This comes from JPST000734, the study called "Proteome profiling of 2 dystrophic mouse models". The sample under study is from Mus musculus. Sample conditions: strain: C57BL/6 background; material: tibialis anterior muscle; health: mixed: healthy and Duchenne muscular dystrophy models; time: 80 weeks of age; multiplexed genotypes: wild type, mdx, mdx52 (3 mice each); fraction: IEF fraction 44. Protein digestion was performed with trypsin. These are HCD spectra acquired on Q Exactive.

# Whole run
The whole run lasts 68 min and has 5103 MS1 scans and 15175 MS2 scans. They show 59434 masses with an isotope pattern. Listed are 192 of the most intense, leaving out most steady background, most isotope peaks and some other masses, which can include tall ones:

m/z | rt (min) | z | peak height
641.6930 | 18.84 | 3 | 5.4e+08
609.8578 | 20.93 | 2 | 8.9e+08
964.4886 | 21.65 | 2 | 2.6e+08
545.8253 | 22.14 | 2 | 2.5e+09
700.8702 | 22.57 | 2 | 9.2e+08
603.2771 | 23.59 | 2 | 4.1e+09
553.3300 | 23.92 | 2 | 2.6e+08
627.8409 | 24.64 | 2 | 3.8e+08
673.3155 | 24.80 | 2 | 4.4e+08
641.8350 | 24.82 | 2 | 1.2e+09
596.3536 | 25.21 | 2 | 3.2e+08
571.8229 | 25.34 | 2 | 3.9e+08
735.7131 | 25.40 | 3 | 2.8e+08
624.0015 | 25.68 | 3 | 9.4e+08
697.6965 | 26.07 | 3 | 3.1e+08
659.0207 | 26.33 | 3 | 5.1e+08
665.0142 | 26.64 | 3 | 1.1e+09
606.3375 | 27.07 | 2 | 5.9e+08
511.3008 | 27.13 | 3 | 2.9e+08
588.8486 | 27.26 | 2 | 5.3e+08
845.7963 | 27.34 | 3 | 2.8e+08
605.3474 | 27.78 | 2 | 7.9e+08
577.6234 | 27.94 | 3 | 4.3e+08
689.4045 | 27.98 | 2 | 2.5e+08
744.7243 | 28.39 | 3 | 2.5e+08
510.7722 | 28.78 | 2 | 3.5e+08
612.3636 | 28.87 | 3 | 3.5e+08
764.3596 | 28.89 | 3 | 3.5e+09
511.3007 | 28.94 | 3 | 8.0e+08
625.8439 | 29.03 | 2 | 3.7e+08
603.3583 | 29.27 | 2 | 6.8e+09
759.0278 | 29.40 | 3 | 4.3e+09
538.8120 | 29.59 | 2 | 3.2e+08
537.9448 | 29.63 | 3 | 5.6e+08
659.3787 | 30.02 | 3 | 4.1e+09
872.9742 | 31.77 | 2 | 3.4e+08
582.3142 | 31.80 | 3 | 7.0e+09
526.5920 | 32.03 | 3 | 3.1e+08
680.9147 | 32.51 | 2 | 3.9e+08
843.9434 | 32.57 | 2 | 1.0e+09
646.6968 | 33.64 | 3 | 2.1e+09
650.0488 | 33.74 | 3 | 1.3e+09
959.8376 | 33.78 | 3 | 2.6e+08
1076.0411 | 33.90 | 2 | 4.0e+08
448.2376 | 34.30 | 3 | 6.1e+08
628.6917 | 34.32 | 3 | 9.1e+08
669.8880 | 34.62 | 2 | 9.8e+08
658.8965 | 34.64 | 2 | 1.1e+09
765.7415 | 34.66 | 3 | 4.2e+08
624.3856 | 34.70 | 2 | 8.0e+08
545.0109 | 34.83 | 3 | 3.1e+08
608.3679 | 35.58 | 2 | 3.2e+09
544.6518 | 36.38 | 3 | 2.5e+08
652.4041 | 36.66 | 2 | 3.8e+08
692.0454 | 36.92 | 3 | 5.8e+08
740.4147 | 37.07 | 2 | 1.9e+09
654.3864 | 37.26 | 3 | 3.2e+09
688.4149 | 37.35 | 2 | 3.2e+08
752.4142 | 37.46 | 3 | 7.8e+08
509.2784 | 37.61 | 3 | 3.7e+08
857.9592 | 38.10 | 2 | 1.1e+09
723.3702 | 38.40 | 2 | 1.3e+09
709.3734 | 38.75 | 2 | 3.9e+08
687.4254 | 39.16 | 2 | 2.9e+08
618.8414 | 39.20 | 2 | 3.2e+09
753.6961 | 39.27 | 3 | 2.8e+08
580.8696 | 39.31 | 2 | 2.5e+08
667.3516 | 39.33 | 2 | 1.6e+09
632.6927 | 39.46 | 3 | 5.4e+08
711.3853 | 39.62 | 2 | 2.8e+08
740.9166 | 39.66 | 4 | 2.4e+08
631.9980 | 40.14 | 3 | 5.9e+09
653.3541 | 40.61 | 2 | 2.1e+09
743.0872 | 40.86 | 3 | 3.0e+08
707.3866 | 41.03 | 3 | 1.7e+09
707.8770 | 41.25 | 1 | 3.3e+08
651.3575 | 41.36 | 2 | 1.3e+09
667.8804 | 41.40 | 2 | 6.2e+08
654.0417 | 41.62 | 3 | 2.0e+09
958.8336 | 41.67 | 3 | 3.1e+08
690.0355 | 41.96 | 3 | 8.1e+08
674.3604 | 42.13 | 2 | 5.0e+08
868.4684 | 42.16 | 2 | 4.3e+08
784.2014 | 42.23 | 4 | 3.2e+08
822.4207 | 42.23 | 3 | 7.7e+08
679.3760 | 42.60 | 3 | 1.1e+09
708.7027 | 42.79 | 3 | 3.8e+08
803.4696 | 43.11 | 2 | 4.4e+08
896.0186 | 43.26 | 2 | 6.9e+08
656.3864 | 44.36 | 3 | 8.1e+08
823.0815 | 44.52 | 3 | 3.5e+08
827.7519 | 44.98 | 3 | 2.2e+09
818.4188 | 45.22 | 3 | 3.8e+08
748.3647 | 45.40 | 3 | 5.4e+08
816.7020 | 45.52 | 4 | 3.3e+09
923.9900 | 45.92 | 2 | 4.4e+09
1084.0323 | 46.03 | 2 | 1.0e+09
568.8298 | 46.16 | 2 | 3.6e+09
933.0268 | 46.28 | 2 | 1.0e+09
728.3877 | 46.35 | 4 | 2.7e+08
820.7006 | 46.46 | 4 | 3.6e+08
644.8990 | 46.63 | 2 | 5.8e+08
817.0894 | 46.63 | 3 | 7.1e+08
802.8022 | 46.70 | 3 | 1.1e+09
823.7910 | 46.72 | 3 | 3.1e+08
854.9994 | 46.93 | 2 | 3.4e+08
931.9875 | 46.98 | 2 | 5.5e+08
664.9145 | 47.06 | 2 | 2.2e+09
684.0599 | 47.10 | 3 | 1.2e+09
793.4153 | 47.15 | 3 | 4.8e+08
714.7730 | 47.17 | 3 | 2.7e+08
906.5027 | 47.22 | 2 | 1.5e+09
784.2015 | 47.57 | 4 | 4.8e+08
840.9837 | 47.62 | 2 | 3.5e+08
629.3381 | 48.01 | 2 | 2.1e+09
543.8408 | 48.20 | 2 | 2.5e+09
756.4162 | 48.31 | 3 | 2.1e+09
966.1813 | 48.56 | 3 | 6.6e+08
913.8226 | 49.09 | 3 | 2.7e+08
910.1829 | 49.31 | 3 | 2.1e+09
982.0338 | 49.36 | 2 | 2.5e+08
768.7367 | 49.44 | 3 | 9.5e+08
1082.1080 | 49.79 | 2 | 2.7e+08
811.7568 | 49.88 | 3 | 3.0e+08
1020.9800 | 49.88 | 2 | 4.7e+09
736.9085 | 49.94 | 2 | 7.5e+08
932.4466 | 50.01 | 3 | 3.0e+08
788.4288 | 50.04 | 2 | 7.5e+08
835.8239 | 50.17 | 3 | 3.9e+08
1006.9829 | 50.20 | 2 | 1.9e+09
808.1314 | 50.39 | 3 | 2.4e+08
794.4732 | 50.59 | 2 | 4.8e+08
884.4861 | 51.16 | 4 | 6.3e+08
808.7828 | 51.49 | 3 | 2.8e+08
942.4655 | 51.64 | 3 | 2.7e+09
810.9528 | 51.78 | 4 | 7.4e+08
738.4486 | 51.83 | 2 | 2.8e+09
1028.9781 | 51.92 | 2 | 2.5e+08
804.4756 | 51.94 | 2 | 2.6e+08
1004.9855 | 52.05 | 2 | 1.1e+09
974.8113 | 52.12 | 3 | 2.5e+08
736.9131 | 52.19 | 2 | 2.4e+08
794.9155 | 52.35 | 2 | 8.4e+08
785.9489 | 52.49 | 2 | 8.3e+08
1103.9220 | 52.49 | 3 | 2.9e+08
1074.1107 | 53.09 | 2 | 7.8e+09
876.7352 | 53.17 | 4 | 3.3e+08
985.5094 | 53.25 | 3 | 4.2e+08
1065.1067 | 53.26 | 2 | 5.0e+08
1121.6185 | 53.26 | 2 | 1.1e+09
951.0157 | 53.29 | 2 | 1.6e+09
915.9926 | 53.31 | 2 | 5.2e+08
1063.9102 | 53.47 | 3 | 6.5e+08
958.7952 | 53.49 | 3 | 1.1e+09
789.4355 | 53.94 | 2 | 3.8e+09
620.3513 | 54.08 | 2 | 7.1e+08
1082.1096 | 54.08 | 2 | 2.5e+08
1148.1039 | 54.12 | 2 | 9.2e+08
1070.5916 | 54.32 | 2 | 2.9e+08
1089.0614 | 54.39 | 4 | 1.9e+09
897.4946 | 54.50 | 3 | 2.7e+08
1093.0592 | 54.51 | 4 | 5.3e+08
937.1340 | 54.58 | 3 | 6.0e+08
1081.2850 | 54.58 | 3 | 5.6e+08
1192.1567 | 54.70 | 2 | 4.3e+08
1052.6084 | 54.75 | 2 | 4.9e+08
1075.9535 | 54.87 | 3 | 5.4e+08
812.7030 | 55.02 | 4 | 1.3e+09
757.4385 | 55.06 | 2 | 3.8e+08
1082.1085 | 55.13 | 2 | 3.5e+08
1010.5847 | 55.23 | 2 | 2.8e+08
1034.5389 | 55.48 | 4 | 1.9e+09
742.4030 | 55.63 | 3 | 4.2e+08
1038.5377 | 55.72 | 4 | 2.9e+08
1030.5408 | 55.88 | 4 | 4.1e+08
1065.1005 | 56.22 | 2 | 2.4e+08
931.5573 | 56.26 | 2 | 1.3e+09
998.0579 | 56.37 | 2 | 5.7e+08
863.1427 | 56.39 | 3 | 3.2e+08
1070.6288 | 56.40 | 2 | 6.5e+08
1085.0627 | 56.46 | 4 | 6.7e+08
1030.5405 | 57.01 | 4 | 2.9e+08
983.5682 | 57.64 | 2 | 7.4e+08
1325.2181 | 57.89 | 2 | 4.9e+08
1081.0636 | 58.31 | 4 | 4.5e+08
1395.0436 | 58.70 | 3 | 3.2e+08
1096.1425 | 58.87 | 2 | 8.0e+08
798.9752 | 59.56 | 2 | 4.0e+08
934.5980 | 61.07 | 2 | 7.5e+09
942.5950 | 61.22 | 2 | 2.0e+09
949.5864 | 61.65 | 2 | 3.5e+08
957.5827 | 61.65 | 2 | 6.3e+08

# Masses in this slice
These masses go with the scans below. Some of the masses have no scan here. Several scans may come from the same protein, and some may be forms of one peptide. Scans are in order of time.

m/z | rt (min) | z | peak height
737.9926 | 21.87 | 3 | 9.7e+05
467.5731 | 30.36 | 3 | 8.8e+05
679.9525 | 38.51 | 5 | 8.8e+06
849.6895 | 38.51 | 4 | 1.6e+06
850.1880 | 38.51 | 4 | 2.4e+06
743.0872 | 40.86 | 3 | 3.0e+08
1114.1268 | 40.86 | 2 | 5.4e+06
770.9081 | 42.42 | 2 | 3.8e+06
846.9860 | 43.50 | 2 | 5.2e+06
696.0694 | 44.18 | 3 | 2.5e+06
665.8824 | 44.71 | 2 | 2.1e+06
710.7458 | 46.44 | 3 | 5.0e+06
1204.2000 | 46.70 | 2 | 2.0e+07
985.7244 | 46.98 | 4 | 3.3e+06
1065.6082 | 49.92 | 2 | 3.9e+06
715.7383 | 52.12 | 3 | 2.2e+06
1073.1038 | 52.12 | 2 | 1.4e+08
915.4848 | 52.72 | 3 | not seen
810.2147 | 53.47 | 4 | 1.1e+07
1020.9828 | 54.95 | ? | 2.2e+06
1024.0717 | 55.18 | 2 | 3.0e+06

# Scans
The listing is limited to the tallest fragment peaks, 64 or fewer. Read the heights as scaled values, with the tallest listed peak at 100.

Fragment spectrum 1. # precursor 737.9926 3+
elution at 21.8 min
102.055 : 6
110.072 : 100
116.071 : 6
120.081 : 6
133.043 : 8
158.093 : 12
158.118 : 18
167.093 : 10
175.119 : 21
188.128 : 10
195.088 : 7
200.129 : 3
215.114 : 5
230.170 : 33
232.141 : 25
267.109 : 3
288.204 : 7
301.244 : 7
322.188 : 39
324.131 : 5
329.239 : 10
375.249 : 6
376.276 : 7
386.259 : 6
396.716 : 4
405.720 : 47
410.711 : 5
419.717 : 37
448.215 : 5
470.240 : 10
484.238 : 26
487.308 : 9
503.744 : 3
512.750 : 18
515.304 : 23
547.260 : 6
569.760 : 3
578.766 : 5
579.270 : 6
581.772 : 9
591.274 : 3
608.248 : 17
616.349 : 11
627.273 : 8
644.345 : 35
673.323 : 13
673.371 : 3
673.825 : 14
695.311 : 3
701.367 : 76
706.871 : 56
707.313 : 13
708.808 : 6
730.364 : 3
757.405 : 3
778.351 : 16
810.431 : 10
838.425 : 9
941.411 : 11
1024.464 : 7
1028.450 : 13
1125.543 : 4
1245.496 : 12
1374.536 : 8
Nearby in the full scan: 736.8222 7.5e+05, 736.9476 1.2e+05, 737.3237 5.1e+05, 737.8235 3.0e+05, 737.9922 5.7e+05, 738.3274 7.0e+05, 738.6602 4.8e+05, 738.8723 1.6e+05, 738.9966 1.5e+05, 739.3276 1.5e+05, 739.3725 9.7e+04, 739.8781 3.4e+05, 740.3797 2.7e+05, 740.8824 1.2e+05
Interpretation: (+229.16)-VGEEGHEGC(+57.02)SYAVC(+57.02)SEGR
P(correct): 99%
Competing matches: nothing close
Peak assignments: 110.072 -> Imm-H; 701.367 -> b5; 419.717 -> b6++; 644.345 -> b4; 230.170 -> tag ion; 484.238 -> b7++; 232.141 -> y2; 515.304 -> b3; 175.119 -> y1; 512.750 -> b8++; 608.248 -> y5; 778.351 -> y7; 707.313 -> y6; 1028.450 -> y9; 1245.496 -> y11; 158.093 -> y1-NH3; 941.411 -> y8; 616.349 -> a4; 167.093 -> int(GH-CO); 329.239 -> b1; 810.431 -> a6; 838.425 -> b6; 487.308 -> a3; 627.273 -> b10-H2O++; 133.043 -> Imm-C(cam); 1374.536 -> y12; 301.244 -> a1; 195.088 -> int(GH); 102.055 -> Imm-E; 386.259 -> b2; 708.808 -> b11-H2O++; 324.131 -> int(EGH); 448.215 -> y4; 410.711 -> b6-H2O++; 215.114 -> y2-NH3; 673.371 -> a5; 503.744 -> b8-H2O++; 267.109 -> int(HE)

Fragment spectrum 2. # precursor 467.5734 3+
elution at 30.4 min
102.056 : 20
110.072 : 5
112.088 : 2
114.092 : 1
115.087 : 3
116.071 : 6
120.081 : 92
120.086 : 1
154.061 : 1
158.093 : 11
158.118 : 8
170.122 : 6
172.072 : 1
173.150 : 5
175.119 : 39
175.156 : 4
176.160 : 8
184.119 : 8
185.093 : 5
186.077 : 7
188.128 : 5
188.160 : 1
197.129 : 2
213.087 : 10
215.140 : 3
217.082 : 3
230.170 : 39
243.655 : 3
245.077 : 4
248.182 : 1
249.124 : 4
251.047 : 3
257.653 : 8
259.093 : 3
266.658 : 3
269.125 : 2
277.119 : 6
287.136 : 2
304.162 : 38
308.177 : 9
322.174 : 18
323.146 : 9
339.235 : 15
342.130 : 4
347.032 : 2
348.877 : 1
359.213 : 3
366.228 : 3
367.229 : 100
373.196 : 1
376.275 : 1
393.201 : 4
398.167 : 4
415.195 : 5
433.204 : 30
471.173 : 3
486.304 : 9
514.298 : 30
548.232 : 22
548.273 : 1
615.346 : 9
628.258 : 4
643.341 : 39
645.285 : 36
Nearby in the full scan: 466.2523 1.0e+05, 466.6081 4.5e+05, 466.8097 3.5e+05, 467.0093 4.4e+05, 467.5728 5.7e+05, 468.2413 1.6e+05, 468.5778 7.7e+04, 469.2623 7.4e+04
Interpretation: (+229.16)-HFEIPDEER
P(correct): 99%
Competing matches: nothing close
Peak assignments: 367.229 -> b1; 120.081 -> Imm-F; 230.170 -> tag ion; 175.119 -> y1; 643.341 -> b3; 304.162 -> y2; 645.285 -> y5; 514.298 -> b2; 433.204 -> y3; 548.232 -> y4; 102.056 -> Imm-E; 322.174 -> b3++; 339.235 -> a1; 158.093 -> y1-NH3; 213.087 -> int(PD); 615.346 -> a3; 323.146 -> y5++; 486.304 -> a2; 257.653 -> b2++; 184.119 -> b1++; 277.119 -> int(FE); 415.195 -> y3-H2O; 185.093 -> int(PD-CO); 110.072 -> Imm-H; 342.130 -> int(PDE); 628.258 -> y5-NH3; 245.077 -> int(DE); 249.124 -> int(FE-CO); 471.173 -> int(PDEE); 217.082 -> int(DE-CO); 259.093 -> int(EE); 112.088 -> Imm-R-NH3; 287.136 -> y2-NH3

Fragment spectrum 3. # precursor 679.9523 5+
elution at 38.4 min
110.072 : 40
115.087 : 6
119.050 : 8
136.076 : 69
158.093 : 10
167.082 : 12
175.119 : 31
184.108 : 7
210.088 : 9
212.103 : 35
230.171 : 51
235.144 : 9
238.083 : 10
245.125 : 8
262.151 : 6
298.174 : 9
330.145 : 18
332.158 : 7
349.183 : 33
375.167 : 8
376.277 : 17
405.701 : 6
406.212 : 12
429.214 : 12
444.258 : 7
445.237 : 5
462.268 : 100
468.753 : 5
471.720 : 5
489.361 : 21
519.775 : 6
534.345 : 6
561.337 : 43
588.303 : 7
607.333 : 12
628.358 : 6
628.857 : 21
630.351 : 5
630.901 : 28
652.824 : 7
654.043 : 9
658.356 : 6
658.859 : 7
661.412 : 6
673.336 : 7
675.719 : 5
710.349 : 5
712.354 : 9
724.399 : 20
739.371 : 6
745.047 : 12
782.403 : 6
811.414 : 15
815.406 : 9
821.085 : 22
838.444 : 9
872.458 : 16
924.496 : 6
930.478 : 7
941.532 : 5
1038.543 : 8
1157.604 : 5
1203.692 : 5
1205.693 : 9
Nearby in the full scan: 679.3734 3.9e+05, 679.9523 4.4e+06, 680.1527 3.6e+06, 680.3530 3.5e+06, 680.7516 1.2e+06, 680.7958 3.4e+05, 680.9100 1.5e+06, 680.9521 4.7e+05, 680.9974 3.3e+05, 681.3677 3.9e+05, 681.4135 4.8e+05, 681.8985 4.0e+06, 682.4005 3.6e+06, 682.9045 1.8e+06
Interpretation: (+229.16)-HK(+100.02)TDLNHENLK(+229.16)GGDDLDPNYVLSSR
P(correct): 90%
Competing matches: nothing close
Peak assignments: 462.268 -> y4; 136.076 -> Imm-Y; 230.171 -> tag ion; 561.337 -> y5; 110.072 -> Imm-H; 212.103 -> int(PN); 349.183 -> y3; 175.119 -> y1; 821.085 -> b17+++; 724.399 -> y6; 811.414 -> b4; 406.212 -> b4++; 745.047 -> b15+++; 158.093 -> y1-NH3; 298.174 -> b2++; 838.444 -> y7; 1038.543 -> b6; 245.125 -> y2-NH3; 375.167 -> int(PNY); 652.824 -> b8++; 184.108 -> int(PN-CO); 588.303 -> b7++; 444.258 -> y4-H2O; 332.158 -> y3-NH3; 519.775 -> b6++; 924.496 -> b5; 262.151 -> y2; 630.351 -> b11+++; 445.237 -> y4-NH3

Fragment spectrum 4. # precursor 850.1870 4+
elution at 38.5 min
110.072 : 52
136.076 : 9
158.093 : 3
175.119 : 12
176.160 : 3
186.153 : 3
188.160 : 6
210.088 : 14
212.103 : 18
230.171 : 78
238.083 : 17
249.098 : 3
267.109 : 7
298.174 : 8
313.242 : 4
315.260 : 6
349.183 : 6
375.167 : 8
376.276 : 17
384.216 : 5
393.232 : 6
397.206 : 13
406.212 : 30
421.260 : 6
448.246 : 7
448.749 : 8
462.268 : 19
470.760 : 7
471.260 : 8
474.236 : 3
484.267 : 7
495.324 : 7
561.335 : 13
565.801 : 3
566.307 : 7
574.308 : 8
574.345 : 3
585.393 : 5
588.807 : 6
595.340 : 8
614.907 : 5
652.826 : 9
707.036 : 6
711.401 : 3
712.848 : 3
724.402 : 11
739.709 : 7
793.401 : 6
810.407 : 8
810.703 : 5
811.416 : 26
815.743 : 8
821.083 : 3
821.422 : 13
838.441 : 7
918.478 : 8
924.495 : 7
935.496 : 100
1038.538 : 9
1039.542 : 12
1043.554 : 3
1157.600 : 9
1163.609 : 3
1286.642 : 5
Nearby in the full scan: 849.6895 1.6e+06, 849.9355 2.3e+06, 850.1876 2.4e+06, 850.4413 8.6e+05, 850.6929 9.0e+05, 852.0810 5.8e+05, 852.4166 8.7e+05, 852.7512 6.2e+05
Interpretation: (+229.16)-HK(+100.02)TDLNHENLK(+229.16)GGDDLDPNYVLSSR via the M+2 peak
P(correct): 55%
Competing matches: (+229.16)-HK(+100.02)TDLNHEN(+0.98)LK(+229.16)GGDDLDPNYVLSSR via the M+1 peak, 30%
Deamidation and a 13C precursor both add about 1 Da.
Peak assignments (best match): 935.496 -> y8; 230.171 -> tag ion; 110.072 -> Imm-H; 406.212 -> b4++; 811.416 -> b4; 462.268 -> y4; 212.103 -> int(PN); 397.206 -> b4-H2O++; 561.335 -> y5; 821.422 -> y7-NH3; 175.119 -> y1; 1039.542 -> b6 isotope; 724.402 -> y6; 1157.600 -> b7-H2O; 1038.538 -> b6; 652.826 -> b8++; 136.076 -> Imm-Y; 918.478 -> y8-NH3; 595.340 -> b2; 298.174 -> b2++; 375.167 -> int(PNY); 924.495 -> b5; 838.441 -> y7; 267.109 -> int(HE); 793.401 -> b4-H2O; 349.183 -> y3; 585.393 -> int(NLK(+229.16)); 1286.642 -> b8-H2O; 474.236 -> int(PNYV); 249.098 -> int(HE-H2O); 1163.609 -> y10; 158.093 -> y1-NH3; 821.083 -> b17+++

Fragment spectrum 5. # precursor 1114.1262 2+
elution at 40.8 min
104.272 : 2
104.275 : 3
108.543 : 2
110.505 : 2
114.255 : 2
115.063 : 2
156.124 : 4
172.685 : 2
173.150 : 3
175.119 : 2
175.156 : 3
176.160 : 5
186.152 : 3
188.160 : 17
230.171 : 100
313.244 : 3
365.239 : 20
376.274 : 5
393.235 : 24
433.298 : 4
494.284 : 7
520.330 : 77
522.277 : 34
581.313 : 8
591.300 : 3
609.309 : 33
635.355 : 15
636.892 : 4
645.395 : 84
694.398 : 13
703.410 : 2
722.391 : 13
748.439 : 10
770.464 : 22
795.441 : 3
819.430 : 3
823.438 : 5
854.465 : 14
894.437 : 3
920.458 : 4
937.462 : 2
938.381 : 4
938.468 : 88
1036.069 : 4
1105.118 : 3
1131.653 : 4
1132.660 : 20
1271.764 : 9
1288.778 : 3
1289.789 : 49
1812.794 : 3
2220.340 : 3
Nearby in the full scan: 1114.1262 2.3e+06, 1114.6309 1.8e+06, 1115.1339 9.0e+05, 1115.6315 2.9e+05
Interpretation: (+229.16)-YESLTDPSK(+229.16)LDSGK(+229.16)
P(correct): 99%
Competing matches: nothing close
Peak assignments: 230.171 -> tag ion; 938.468 -> b6; 645.395 -> y8++; 520.330 -> y3; 1289.789 -> y8; 522.277 -> b2; 609.309 -> b3; 393.235 -> b1; 770.464 -> int(PSK(+229.16)LD); 365.239 -> a1; 635.355 -> y4; 854.465 -> b11++; 722.391 -> b4; 694.398 -> y9-NH3++; 748.439 -> y5; 1271.764 -> y8-H2O; 581.313 -> a3; 494.284 -> a2; 376.274 -> y1; 823.438 -> b5; 433.298 -> y2; 920.458 -> b6-H2O; 591.300 -> b3-H2O; 1105.118 -> parent-H2O++; 795.441 -> a5

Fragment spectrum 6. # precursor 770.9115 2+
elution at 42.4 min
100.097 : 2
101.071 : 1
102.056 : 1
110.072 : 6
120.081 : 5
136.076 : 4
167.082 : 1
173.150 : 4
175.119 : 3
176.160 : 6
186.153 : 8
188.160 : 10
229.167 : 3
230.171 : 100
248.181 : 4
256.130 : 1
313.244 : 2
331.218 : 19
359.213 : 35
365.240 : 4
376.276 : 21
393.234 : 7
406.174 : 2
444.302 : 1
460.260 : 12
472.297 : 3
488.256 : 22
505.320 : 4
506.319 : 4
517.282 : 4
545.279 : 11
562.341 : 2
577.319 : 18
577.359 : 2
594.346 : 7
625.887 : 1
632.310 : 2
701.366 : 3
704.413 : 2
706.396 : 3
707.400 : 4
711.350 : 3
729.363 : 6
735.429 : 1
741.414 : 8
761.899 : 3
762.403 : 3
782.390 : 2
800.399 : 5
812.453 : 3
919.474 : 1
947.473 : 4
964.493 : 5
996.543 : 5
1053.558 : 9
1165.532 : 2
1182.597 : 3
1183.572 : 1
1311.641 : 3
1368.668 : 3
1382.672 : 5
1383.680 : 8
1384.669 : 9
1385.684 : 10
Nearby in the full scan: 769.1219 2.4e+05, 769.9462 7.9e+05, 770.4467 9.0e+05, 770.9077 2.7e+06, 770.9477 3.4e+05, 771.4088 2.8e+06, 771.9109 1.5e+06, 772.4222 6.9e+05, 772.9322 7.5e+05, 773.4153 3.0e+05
Interpretation: (+229.16)-EEGPSAFW(+31.99)K(+229.16)
P(correct): 90%
Competing matches: nothing close
Peak assignments: 230.171 -> tag ion; 359.213 -> b1; 488.256 -> b2; 376.276 -> y1; 331.218 -> a1; 577.319 -> y2-NH3; 460.260 -> a2; 545.279 -> b3; 1053.558 -> y7; 741.414 -> y3; 594.346 -> y2; 729.363 -> b5; 996.543 -> y6; 800.399 -> b6; 120.081 -> Imm-F; 947.473 -> b7; 517.282 -> a3; 701.366 -> a5; 812.453 -> y4; 762.403 -> parent-H2O++ isotope; 1182.597 -> y8; 711.350 -> b5-H2O; 761.899 -> parent-H2O++; 782.390 -> b6-H2O; 1165.532 -> b8; 919.474 -> a7; 102.056 -> Imm-E; 256.130 -> int(PSA)

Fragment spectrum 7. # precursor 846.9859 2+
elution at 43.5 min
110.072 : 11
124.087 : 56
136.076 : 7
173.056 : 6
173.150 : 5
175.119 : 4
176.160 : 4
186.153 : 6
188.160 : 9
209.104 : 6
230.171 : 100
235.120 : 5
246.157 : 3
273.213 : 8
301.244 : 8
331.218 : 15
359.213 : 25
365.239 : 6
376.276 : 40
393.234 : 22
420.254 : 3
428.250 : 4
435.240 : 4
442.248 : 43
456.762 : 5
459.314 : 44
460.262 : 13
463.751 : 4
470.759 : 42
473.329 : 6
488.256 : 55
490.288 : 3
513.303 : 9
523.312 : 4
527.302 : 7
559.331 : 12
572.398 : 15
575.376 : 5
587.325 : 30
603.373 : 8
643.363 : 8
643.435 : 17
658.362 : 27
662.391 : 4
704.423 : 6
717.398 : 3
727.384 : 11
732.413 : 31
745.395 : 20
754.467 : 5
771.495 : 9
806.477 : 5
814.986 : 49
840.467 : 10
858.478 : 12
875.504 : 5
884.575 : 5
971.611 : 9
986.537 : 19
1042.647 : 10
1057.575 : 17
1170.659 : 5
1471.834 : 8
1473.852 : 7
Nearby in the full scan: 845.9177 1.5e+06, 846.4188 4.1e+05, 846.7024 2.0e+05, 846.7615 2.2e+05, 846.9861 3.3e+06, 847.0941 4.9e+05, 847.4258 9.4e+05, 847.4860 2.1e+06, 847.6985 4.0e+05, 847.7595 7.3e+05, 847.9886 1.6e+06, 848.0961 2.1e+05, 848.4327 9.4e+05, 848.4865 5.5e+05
Interpretation: (+229.16)-EEVASLQAIM(+15.99)K(+229.16)
P(correct): 99%
Competing matches: nothing close
Peak assignments: 230.171 -> tag ion; 488.256 -> b2; 814.986 -> parent-CH4SO++; 459.314 -> y2-CH4SO; 376.276 -> y1; 587.325 -> b3; 658.362 -> b4; 359.213 -> b1; 745.395 -> b5; 986.537 -> b7; 643.435 -> y4-CH4SO; 1057.575 -> b8; 331.218 -> a1; 572.398 -> y3-CH4SO; 460.262 -> a2; 559.331 -> a3; 858.478 -> b6; 727.384 -> b5-H2O; 840.467 -> b6-H2O; 1042.647 -> y8-CH4SO; 771.495 -> y5-CH4SO; 971.611 -> y7-CH4SO; 884.575 -> y6-CH4SO; 1170.659 -> b9; 523.312 -> y2; 717.398 -> a5

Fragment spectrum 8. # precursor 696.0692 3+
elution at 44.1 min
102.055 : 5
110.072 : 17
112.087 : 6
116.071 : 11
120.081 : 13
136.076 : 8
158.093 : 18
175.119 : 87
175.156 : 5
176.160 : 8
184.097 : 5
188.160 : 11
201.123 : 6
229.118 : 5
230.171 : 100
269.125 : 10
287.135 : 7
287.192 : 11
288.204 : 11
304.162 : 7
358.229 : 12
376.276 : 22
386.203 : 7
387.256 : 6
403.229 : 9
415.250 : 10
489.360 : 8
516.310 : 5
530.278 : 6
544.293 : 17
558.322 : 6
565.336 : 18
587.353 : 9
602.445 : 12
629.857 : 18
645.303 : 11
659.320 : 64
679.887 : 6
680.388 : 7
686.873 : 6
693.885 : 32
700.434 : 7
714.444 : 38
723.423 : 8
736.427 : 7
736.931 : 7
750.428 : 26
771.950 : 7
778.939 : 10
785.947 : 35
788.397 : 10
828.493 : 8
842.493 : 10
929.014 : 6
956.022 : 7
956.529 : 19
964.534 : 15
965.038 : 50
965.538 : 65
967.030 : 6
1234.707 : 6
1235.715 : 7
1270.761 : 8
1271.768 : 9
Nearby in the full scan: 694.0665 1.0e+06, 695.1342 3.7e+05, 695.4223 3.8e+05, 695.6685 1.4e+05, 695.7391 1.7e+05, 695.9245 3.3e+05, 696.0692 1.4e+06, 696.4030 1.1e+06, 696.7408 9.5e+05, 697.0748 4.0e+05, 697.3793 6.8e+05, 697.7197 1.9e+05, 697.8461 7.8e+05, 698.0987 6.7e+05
Interpretation: (+229.16)-GQEDLK(+229.16)EQLAIVER
P(correct): 99%
Competing matches: nothing close
Peak assignments: 230.171 -> tag ion; 175.119 -> y1; 659.320 -> b4; 714.444 -> y10++; 785.947 -> b10++; 693.885 -> b8++; 750.428 -> b9++; 565.336 -> b6++; 158.093 -> y1-NH3; 629.857 -> b7++; 544.293 -> b3; 287.192 -> b1; 415.250 -> b2; 842.493 -> b11++; 403.229 -> y3; 587.353 -> y5; 828.493 -> y7; 287.135 -> y2-NH3; 700.434 -> y6; 304.162 -> y2; 386.203 -> y3-NH3; 771.950 -> y11++; 387.256 -> a2; 201.123 -> int(DL-CO); 112.087 -> Imm-R-NH3; 102.055 -> Imm-E; 229.118 -> int(DL); 516.310 -> y4

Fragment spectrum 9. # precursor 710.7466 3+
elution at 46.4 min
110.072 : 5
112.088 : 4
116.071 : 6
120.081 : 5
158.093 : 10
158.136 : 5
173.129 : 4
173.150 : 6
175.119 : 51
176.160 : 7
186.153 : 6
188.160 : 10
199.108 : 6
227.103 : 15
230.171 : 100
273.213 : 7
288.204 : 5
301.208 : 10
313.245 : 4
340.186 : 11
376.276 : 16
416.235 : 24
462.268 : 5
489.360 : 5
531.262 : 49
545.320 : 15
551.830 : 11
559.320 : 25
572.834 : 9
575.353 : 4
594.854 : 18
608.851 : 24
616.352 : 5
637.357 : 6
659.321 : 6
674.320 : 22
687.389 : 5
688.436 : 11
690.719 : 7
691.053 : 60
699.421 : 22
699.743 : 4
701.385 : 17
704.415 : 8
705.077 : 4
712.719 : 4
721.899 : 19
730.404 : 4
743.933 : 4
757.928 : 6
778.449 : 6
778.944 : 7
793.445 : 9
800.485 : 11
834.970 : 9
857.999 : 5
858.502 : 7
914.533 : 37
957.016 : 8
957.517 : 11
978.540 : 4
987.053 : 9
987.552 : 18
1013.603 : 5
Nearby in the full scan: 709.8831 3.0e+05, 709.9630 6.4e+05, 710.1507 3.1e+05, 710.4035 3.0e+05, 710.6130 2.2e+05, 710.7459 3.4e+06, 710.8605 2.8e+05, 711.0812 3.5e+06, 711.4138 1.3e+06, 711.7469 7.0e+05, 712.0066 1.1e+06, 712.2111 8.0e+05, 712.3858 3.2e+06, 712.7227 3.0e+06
Interpretation: (+229.16)-ADDQTK(+229.16)VPEIISSIR
P(correct): 99%
Competing matches: nothing close
Peak assignments: 230.171 -> tag ion; 175.119 -> y1; 531.262 -> b3; 914.533 -> y8; 559.320 -> b6++; 608.851 -> b7++; 416.235 -> b2; 721.899 -> b9++; 688.436 -> y6; 340.186 -> int(PEI); 800.485 -> y12++; 301.208 -> b1; 158.093 -> y1-NH3; 273.213 -> a1; 778.944 -> b10++ isotope; 858.502 -> y13++ isotope; 778.449 -> b10++; 659.321 -> b4; 462.268 -> y4; 1013.603 -> y9; 857.999 -> y13++; 288.204 -> y2; 705.077 -> parent-NH3+++; 575.353 -> y5; 112.088 -> Imm-R-NH3

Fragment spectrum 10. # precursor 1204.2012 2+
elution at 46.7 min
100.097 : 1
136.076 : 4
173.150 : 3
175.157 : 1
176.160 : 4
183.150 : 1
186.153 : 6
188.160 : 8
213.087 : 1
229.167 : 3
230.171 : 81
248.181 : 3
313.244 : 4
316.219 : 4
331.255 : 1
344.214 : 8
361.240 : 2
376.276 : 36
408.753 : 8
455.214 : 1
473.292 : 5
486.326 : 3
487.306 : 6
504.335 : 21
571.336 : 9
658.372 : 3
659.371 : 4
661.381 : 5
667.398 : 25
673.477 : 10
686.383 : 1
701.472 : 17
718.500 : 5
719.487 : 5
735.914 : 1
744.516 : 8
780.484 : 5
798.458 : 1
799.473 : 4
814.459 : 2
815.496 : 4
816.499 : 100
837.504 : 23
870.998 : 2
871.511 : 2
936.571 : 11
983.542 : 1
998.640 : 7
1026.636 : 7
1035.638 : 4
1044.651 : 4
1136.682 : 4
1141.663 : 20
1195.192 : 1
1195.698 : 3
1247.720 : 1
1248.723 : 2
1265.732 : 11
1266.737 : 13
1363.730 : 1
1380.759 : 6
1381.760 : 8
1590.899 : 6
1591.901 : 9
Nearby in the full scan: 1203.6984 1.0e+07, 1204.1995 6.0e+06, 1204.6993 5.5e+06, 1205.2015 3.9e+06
Interpretation: none found

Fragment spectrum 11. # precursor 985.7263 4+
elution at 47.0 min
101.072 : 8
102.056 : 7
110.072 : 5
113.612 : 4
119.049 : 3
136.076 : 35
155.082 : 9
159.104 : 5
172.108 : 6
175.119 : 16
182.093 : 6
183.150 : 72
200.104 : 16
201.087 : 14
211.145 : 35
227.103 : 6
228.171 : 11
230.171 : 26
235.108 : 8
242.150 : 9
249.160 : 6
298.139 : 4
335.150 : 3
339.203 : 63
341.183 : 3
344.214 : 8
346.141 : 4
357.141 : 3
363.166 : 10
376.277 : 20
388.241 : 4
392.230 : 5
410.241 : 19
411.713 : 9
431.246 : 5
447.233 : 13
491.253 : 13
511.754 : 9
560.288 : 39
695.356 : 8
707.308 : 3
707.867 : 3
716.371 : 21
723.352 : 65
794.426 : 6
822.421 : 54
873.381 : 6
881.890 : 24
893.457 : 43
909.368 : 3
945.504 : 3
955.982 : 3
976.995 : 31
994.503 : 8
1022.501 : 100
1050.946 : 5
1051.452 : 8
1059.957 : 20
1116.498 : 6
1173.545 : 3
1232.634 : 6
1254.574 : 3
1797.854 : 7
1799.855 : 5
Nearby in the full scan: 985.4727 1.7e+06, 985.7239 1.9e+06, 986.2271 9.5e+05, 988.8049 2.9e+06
Interpretation: (+229.16)-NSEYVAEPIQAYIIPSGDAHQSEYIAPC(+57.02)DC(+57.02)RR via the M+1 peak
P(correct): 90%
Competing matches: nothing close
Peak assignments: 1022.501 -> b7; 183.150 -> int(PI-CO); 723.352 -> b4; 339.203 -> int(PIQ); 822.421 -> b5; 893.457 -> b6; 560.288 -> b3; 136.076 -> Imm-Y; 211.145 -> int(PI); 230.171 -> tag ion; 881.890 -> y14++; 1059.957 -> y18++; 410.241 -> int(PIQA); 175.119 -> y1; 200.104 -> int(QA); 201.087 -> int(AE); 491.253 -> y3; 363.166 -> int(QAY); 242.150 -> int(IQ); 994.503 -> a7; 695.356 -> a4; 235.108 -> int(AY); 1051.452 -> y18-NH3++; 344.214 -> b1; 101.072 -> Imm-Q; 102.056 -> Imm-E; 794.426 -> a5; 873.381 -> y14-NH3++; 172.108 -> int(QA-CO); 1232.634 -> b9; 1116.498 -> y19++; 227.103 -> int(EP); 110.072 -> Imm-H; 1050.946 -> y18-H2O++; 431.246 -> b2; 298.139 -> int(AEP); 1254.574 -> y21++; 357.141 -> int(PSGD)

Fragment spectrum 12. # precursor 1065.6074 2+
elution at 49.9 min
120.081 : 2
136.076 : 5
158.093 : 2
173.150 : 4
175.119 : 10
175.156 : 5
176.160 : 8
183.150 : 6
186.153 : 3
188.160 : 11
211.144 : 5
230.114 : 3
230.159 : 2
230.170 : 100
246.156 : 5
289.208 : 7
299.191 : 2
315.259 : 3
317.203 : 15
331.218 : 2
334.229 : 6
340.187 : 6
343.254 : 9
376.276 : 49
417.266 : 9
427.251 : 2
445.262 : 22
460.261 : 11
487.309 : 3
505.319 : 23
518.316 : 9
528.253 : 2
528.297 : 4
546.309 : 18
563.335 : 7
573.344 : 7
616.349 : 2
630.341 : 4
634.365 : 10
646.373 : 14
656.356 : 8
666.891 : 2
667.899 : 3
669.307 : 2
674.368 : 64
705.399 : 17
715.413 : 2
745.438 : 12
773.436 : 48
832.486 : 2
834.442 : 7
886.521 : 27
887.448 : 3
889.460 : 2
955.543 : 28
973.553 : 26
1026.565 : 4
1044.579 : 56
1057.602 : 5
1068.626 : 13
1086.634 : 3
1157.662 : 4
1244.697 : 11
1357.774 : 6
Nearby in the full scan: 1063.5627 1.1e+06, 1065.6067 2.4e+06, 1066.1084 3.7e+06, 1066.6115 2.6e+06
Interpretation: (+229.16)-SQTQVISIPLEAEEK(+229.16)
P(correct): 99%
Competing matches: nothing close
Peak assignments: 230.170 -> tag ion; 674.368 -> b4; 1044.579 -> y7; 376.276 -> y1; 773.436 -> b5; 955.543 -> b7-H2O; 886.521 -> b6; 973.553 -> b7; 505.319 -> y2; 445.262 -> b2; 546.309 -> b3; 705.399 -> y4; 317.203 -> b1; 646.373 -> a4; 1068.626 -> b8-H2O; 745.438 -> a5; 1244.697 -> y9; 634.365 -> y3; 518.316 -> a3; 417.266 -> a2; 656.356 -> b4-H2O; 834.442 -> y5; 289.208 -> a1; 1357.774 -> y10; 183.150 -> int(IP-CO); 340.187 -> int(PLE); 211.144 -> int(IP); 1157.662 -> y8; 1026.565 -> y7-H2O; 528.297 -> b3-H2O; 230.114 -> int(QT); 1086.634 -> b8; 487.309 -> y2-H2O; 616.349 -> y3-H2O; 427.251 -> b2-H2O; 669.307 -> int(PLEAEE)

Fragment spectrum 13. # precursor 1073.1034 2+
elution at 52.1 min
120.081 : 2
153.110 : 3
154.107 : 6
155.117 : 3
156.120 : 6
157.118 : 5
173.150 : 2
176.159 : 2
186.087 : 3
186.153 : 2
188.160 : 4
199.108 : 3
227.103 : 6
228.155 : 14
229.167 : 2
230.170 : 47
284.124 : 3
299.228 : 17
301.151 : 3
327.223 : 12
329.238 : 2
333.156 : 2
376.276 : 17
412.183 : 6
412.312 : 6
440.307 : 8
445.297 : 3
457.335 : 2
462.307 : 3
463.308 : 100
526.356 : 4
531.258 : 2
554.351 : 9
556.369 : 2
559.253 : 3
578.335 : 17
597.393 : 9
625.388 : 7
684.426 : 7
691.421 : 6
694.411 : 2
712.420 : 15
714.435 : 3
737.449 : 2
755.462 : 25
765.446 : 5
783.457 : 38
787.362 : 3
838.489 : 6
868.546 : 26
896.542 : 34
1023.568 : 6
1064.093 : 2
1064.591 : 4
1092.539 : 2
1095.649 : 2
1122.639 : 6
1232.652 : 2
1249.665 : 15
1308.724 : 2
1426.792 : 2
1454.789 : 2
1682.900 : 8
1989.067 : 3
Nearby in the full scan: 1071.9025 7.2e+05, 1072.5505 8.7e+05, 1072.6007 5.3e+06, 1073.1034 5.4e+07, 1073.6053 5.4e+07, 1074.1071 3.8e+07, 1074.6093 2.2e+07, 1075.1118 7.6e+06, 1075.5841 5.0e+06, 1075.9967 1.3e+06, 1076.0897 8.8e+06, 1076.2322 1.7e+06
Interpretation: (+229.16)-VLNASAIPE(-18.01)GQYIDSK(+229.16)
P(correct): 35%
Competing matches: nothing close
Peak assignments: 463.308 -> y2; 230.170 -> tag ion; 376.276 -> y1; 578.335 -> y3; 1682.900 -> b14; 691.421 -> y4; 1064.591 -> parent-NH3++; 714.435 -> b5; 445.297 -> y2-H2O; 1454.789 -> b12; 1064.093 -> parent-H2O++; 329.238 -> b1; 556.369 -> b3; 1426.792 -> a12

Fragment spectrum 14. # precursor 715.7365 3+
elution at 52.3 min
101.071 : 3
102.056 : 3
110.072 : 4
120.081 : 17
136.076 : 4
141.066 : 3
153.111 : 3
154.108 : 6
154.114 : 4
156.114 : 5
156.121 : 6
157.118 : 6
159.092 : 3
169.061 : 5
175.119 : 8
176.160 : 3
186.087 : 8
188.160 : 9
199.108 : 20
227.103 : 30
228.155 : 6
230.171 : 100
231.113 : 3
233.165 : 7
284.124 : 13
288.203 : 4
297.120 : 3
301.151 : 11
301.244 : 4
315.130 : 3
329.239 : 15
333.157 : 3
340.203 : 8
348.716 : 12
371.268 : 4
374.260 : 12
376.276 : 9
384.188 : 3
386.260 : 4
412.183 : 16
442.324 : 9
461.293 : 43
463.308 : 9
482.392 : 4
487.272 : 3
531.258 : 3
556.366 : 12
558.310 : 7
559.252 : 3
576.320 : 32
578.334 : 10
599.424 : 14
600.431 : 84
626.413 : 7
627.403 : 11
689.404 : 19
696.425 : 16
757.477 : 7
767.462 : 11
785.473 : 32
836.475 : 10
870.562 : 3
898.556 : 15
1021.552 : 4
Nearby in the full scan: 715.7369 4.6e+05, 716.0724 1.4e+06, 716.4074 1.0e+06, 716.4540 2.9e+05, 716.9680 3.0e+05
Interpretation: (+229.16)-VLNASAIPEGQYID(-18.01)SK(+229.16)
P(correct): 25%
Competing matches: nothing close
Peak assignments: 230.171 -> tag ion; 785.473 -> b6; 696.425 -> b5-H2O; 412.183 -> int(PEGQ); 898.556 -> b7; 329.239 -> b1; 284.124 -> int(PEG); 556.366 -> b3; 627.403 -> b4; 767.462 -> b6-H2O; 836.475 -> y5; 442.324 -> b2; 463.308 -> y2; 376.276 -> y1; 757.477 -> a6; 136.076 -> Imm-Y; 1021.552 -> y7; 301.244 -> a1; 101.071 -> Imm-Q; 870.562 -> a7; 315.130 -> int(EGQ); 297.120 -> int(EGQ-H2O); 102.056 -> Imm-E

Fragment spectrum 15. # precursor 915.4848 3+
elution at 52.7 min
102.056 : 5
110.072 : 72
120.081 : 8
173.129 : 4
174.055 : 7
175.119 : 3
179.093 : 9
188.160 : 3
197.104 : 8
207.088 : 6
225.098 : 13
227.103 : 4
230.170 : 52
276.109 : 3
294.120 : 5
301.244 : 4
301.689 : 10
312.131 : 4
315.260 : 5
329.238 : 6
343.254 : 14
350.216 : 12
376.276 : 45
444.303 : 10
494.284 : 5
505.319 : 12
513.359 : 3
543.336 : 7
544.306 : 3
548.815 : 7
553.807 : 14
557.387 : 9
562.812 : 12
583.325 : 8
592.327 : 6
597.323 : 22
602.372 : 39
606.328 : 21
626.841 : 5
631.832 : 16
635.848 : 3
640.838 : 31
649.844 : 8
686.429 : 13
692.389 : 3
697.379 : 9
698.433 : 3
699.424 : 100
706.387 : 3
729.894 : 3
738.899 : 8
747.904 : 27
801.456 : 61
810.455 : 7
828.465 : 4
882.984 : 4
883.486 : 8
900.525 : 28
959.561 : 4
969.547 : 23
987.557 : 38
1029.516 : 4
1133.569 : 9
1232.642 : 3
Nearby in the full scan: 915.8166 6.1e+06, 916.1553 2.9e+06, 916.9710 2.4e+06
Interpretation: (+229.16)-LTLEDVSHSSLTVSW(+31.99)EPPEK(+229.16)
P(correct): 90%
Competing matches: nothing close
Peak assignments: 699.424 -> y4; 110.072 -> Imm-H; 801.456 -> b5; 230.170 -> tag ion; 376.276 -> y1; 602.372 -> y3; 987.557 -> b7; 640.838 -> b10-H2O++; 900.525 -> b6; 747.904 -> b12-H2O++; 969.547 -> b7-H2O; 597.323 -> b9-H2O++; 606.328 -> b9++; 553.807 -> b8-H2O++; 343.254 -> b1; 225.098 -> int(SH); 686.429 -> b4; 562.812 -> b8++; 505.319 -> y2; 350.216 -> y4++; 301.689 -> y3++; 444.303 -> b2; 557.387 -> b3; 1133.569 -> y7; 697.379 -> b11-H2O++; 649.844 -> b10++; 197.104 -> int(SH-CO); 810.455 -> y5-H2O; 207.088 -> int(SH-H2O); 102.056 -> Imm-E; 294.120 -> int(SHS-H2O); 315.260 -> a1; 227.103 -> int(EP); 959.561 -> a7; 312.131 -> int(SHS); 828.465 -> y5; 1029.516 -> y6-NH3; 1232.642 -> y8; 706.387 -> b11++

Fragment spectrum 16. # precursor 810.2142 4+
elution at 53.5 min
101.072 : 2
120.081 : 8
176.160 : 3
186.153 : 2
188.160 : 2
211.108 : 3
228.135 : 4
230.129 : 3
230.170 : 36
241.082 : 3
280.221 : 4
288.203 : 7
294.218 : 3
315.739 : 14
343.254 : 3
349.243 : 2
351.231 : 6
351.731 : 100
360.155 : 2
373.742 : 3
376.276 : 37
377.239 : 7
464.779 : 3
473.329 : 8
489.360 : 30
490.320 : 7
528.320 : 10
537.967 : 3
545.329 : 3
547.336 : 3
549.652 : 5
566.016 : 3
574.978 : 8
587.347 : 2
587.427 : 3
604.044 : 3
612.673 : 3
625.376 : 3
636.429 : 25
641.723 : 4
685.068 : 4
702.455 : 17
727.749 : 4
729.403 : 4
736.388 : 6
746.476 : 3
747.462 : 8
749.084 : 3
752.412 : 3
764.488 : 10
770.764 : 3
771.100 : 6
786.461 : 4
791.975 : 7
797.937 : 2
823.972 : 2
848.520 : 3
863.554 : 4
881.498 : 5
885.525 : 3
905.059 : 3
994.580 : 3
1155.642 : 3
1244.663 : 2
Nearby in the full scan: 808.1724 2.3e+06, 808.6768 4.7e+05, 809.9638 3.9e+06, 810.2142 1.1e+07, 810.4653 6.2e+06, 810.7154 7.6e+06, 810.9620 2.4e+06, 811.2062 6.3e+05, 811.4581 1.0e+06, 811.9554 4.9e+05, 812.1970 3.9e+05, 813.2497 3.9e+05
Interpretation: (+229.16)-K(+229.16)DPEM(+15.99)VK(+229.16)DIINEEEVQFLK(+229.16) via the M+1 peak
P(correct): 90%
Competing matches: (+229.16)-K(+229.16)DPEM(+15.99)VK(+229.16)DIIN(+0.98)EEEVQFLK(+229.16), 5%
Deamidation and a 13C precursor both add about 1 Da.
Peak assignments (best match): 351.731 -> b2++; 376.276 -> y1; 230.170 -> tag ion; 489.360 -> y2; 636.429 -> y3; 702.455 -> b2; 764.488 -> y4; 747.462 -> y4-NH3; 120.081 -> Imm-F; 549.652 -> b8+++; 863.554 -> y5; 228.135 -> int(IN); 294.218 -> b1++; 746.476 -> y4-H2O; 464.779 -> b4++; 749.084 -> b13+++; 587.427 -> b1; 101.072 -> Imm-Q; 823.972 -> b8++; 587.347 -> b9+++

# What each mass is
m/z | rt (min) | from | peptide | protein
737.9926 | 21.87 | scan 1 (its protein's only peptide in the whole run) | (+229.16)-VGEEGHEGC(+57.02)SYAVC(+57.02)SEGR | Tns2 (rests on one peptide)
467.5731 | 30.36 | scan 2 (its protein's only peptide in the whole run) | (+229.16)-HFEIPDEER | Ocrl (rests on one peptide)
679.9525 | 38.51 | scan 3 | (+229.16)-HK(+100.02)TDLNHENLK(+229.16)GGDDLDPNYVLSSR | Ckm
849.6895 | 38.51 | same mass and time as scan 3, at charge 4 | (+229.16)-HK(+100.02)TDLNHENLK(+229.16)GGDDLDPNYVLSSR | Ckm
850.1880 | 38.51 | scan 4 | (+229.16)-HK(+100.02)TDLNHENLK(+229.16)GGDDLDPNYVLSSR via the M+2 peak (uncertain) | Ckm
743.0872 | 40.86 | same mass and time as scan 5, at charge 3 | (+229.16)-YESLTDPSK(+229.16)LDSGK(+229.16) | Hsp90ab1 (or a close relative)
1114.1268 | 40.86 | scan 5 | (+229.16)-YESLTDPSK(+229.16)LDSGK(+229.16) | Hsp90ab1 (or a close relative)
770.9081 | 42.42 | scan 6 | (+229.16)-EEGPSAFW(+31.99)K(+229.16) | Slc25a12
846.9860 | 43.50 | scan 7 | (+229.16)-EEVASLQAIM(+15.99)K(+229.16) | Rabep1
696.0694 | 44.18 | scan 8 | (+229.16)-GQEDLK(+229.16)EQLAIVER | Myh8 (or a close relative)
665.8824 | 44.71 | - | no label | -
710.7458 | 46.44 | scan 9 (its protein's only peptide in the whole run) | (+229.16)-ADDQTK(+229.16)VPEIISSIR | Tbc1d1 (rests on one peptide)
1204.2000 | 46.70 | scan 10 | no label | -
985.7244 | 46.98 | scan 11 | (+229.16)-NSEYVAEPIQAYIIPSGDAHQSEYIAPC(+57.02)DC(+57.02)RR via the M+1 peak | Xpnpep1
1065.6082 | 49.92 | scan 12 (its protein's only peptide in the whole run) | (+229.16)-SQTQVISIPLEAEEK(+229.16) | Ahnak2 (rests on one peptide)
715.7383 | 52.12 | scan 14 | (+229.16)-VLNASAIPEGQYID(-18.01)SK(+229.16) (only a guess) | Myh2, if the peptide is right
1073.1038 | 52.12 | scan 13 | (+229.16)-VLNASAIPE(-18.01)GQYIDSK(+229.16) (only a guess) | Myh2, if the peptide is right
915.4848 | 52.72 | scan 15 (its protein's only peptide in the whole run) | (+229.16)-LTLEDVSHSSLTVSW(+31.99)EPPEK(+229.16) | Mybph (rests on one peptide)
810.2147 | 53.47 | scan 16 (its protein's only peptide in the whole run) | (+229.16)-K(+229.16)DPEM(+15.99)VK(+229.16)DIINEEEVQFLK(+229.16) via the M+1 peak | Aars1 (rests on one peptide)
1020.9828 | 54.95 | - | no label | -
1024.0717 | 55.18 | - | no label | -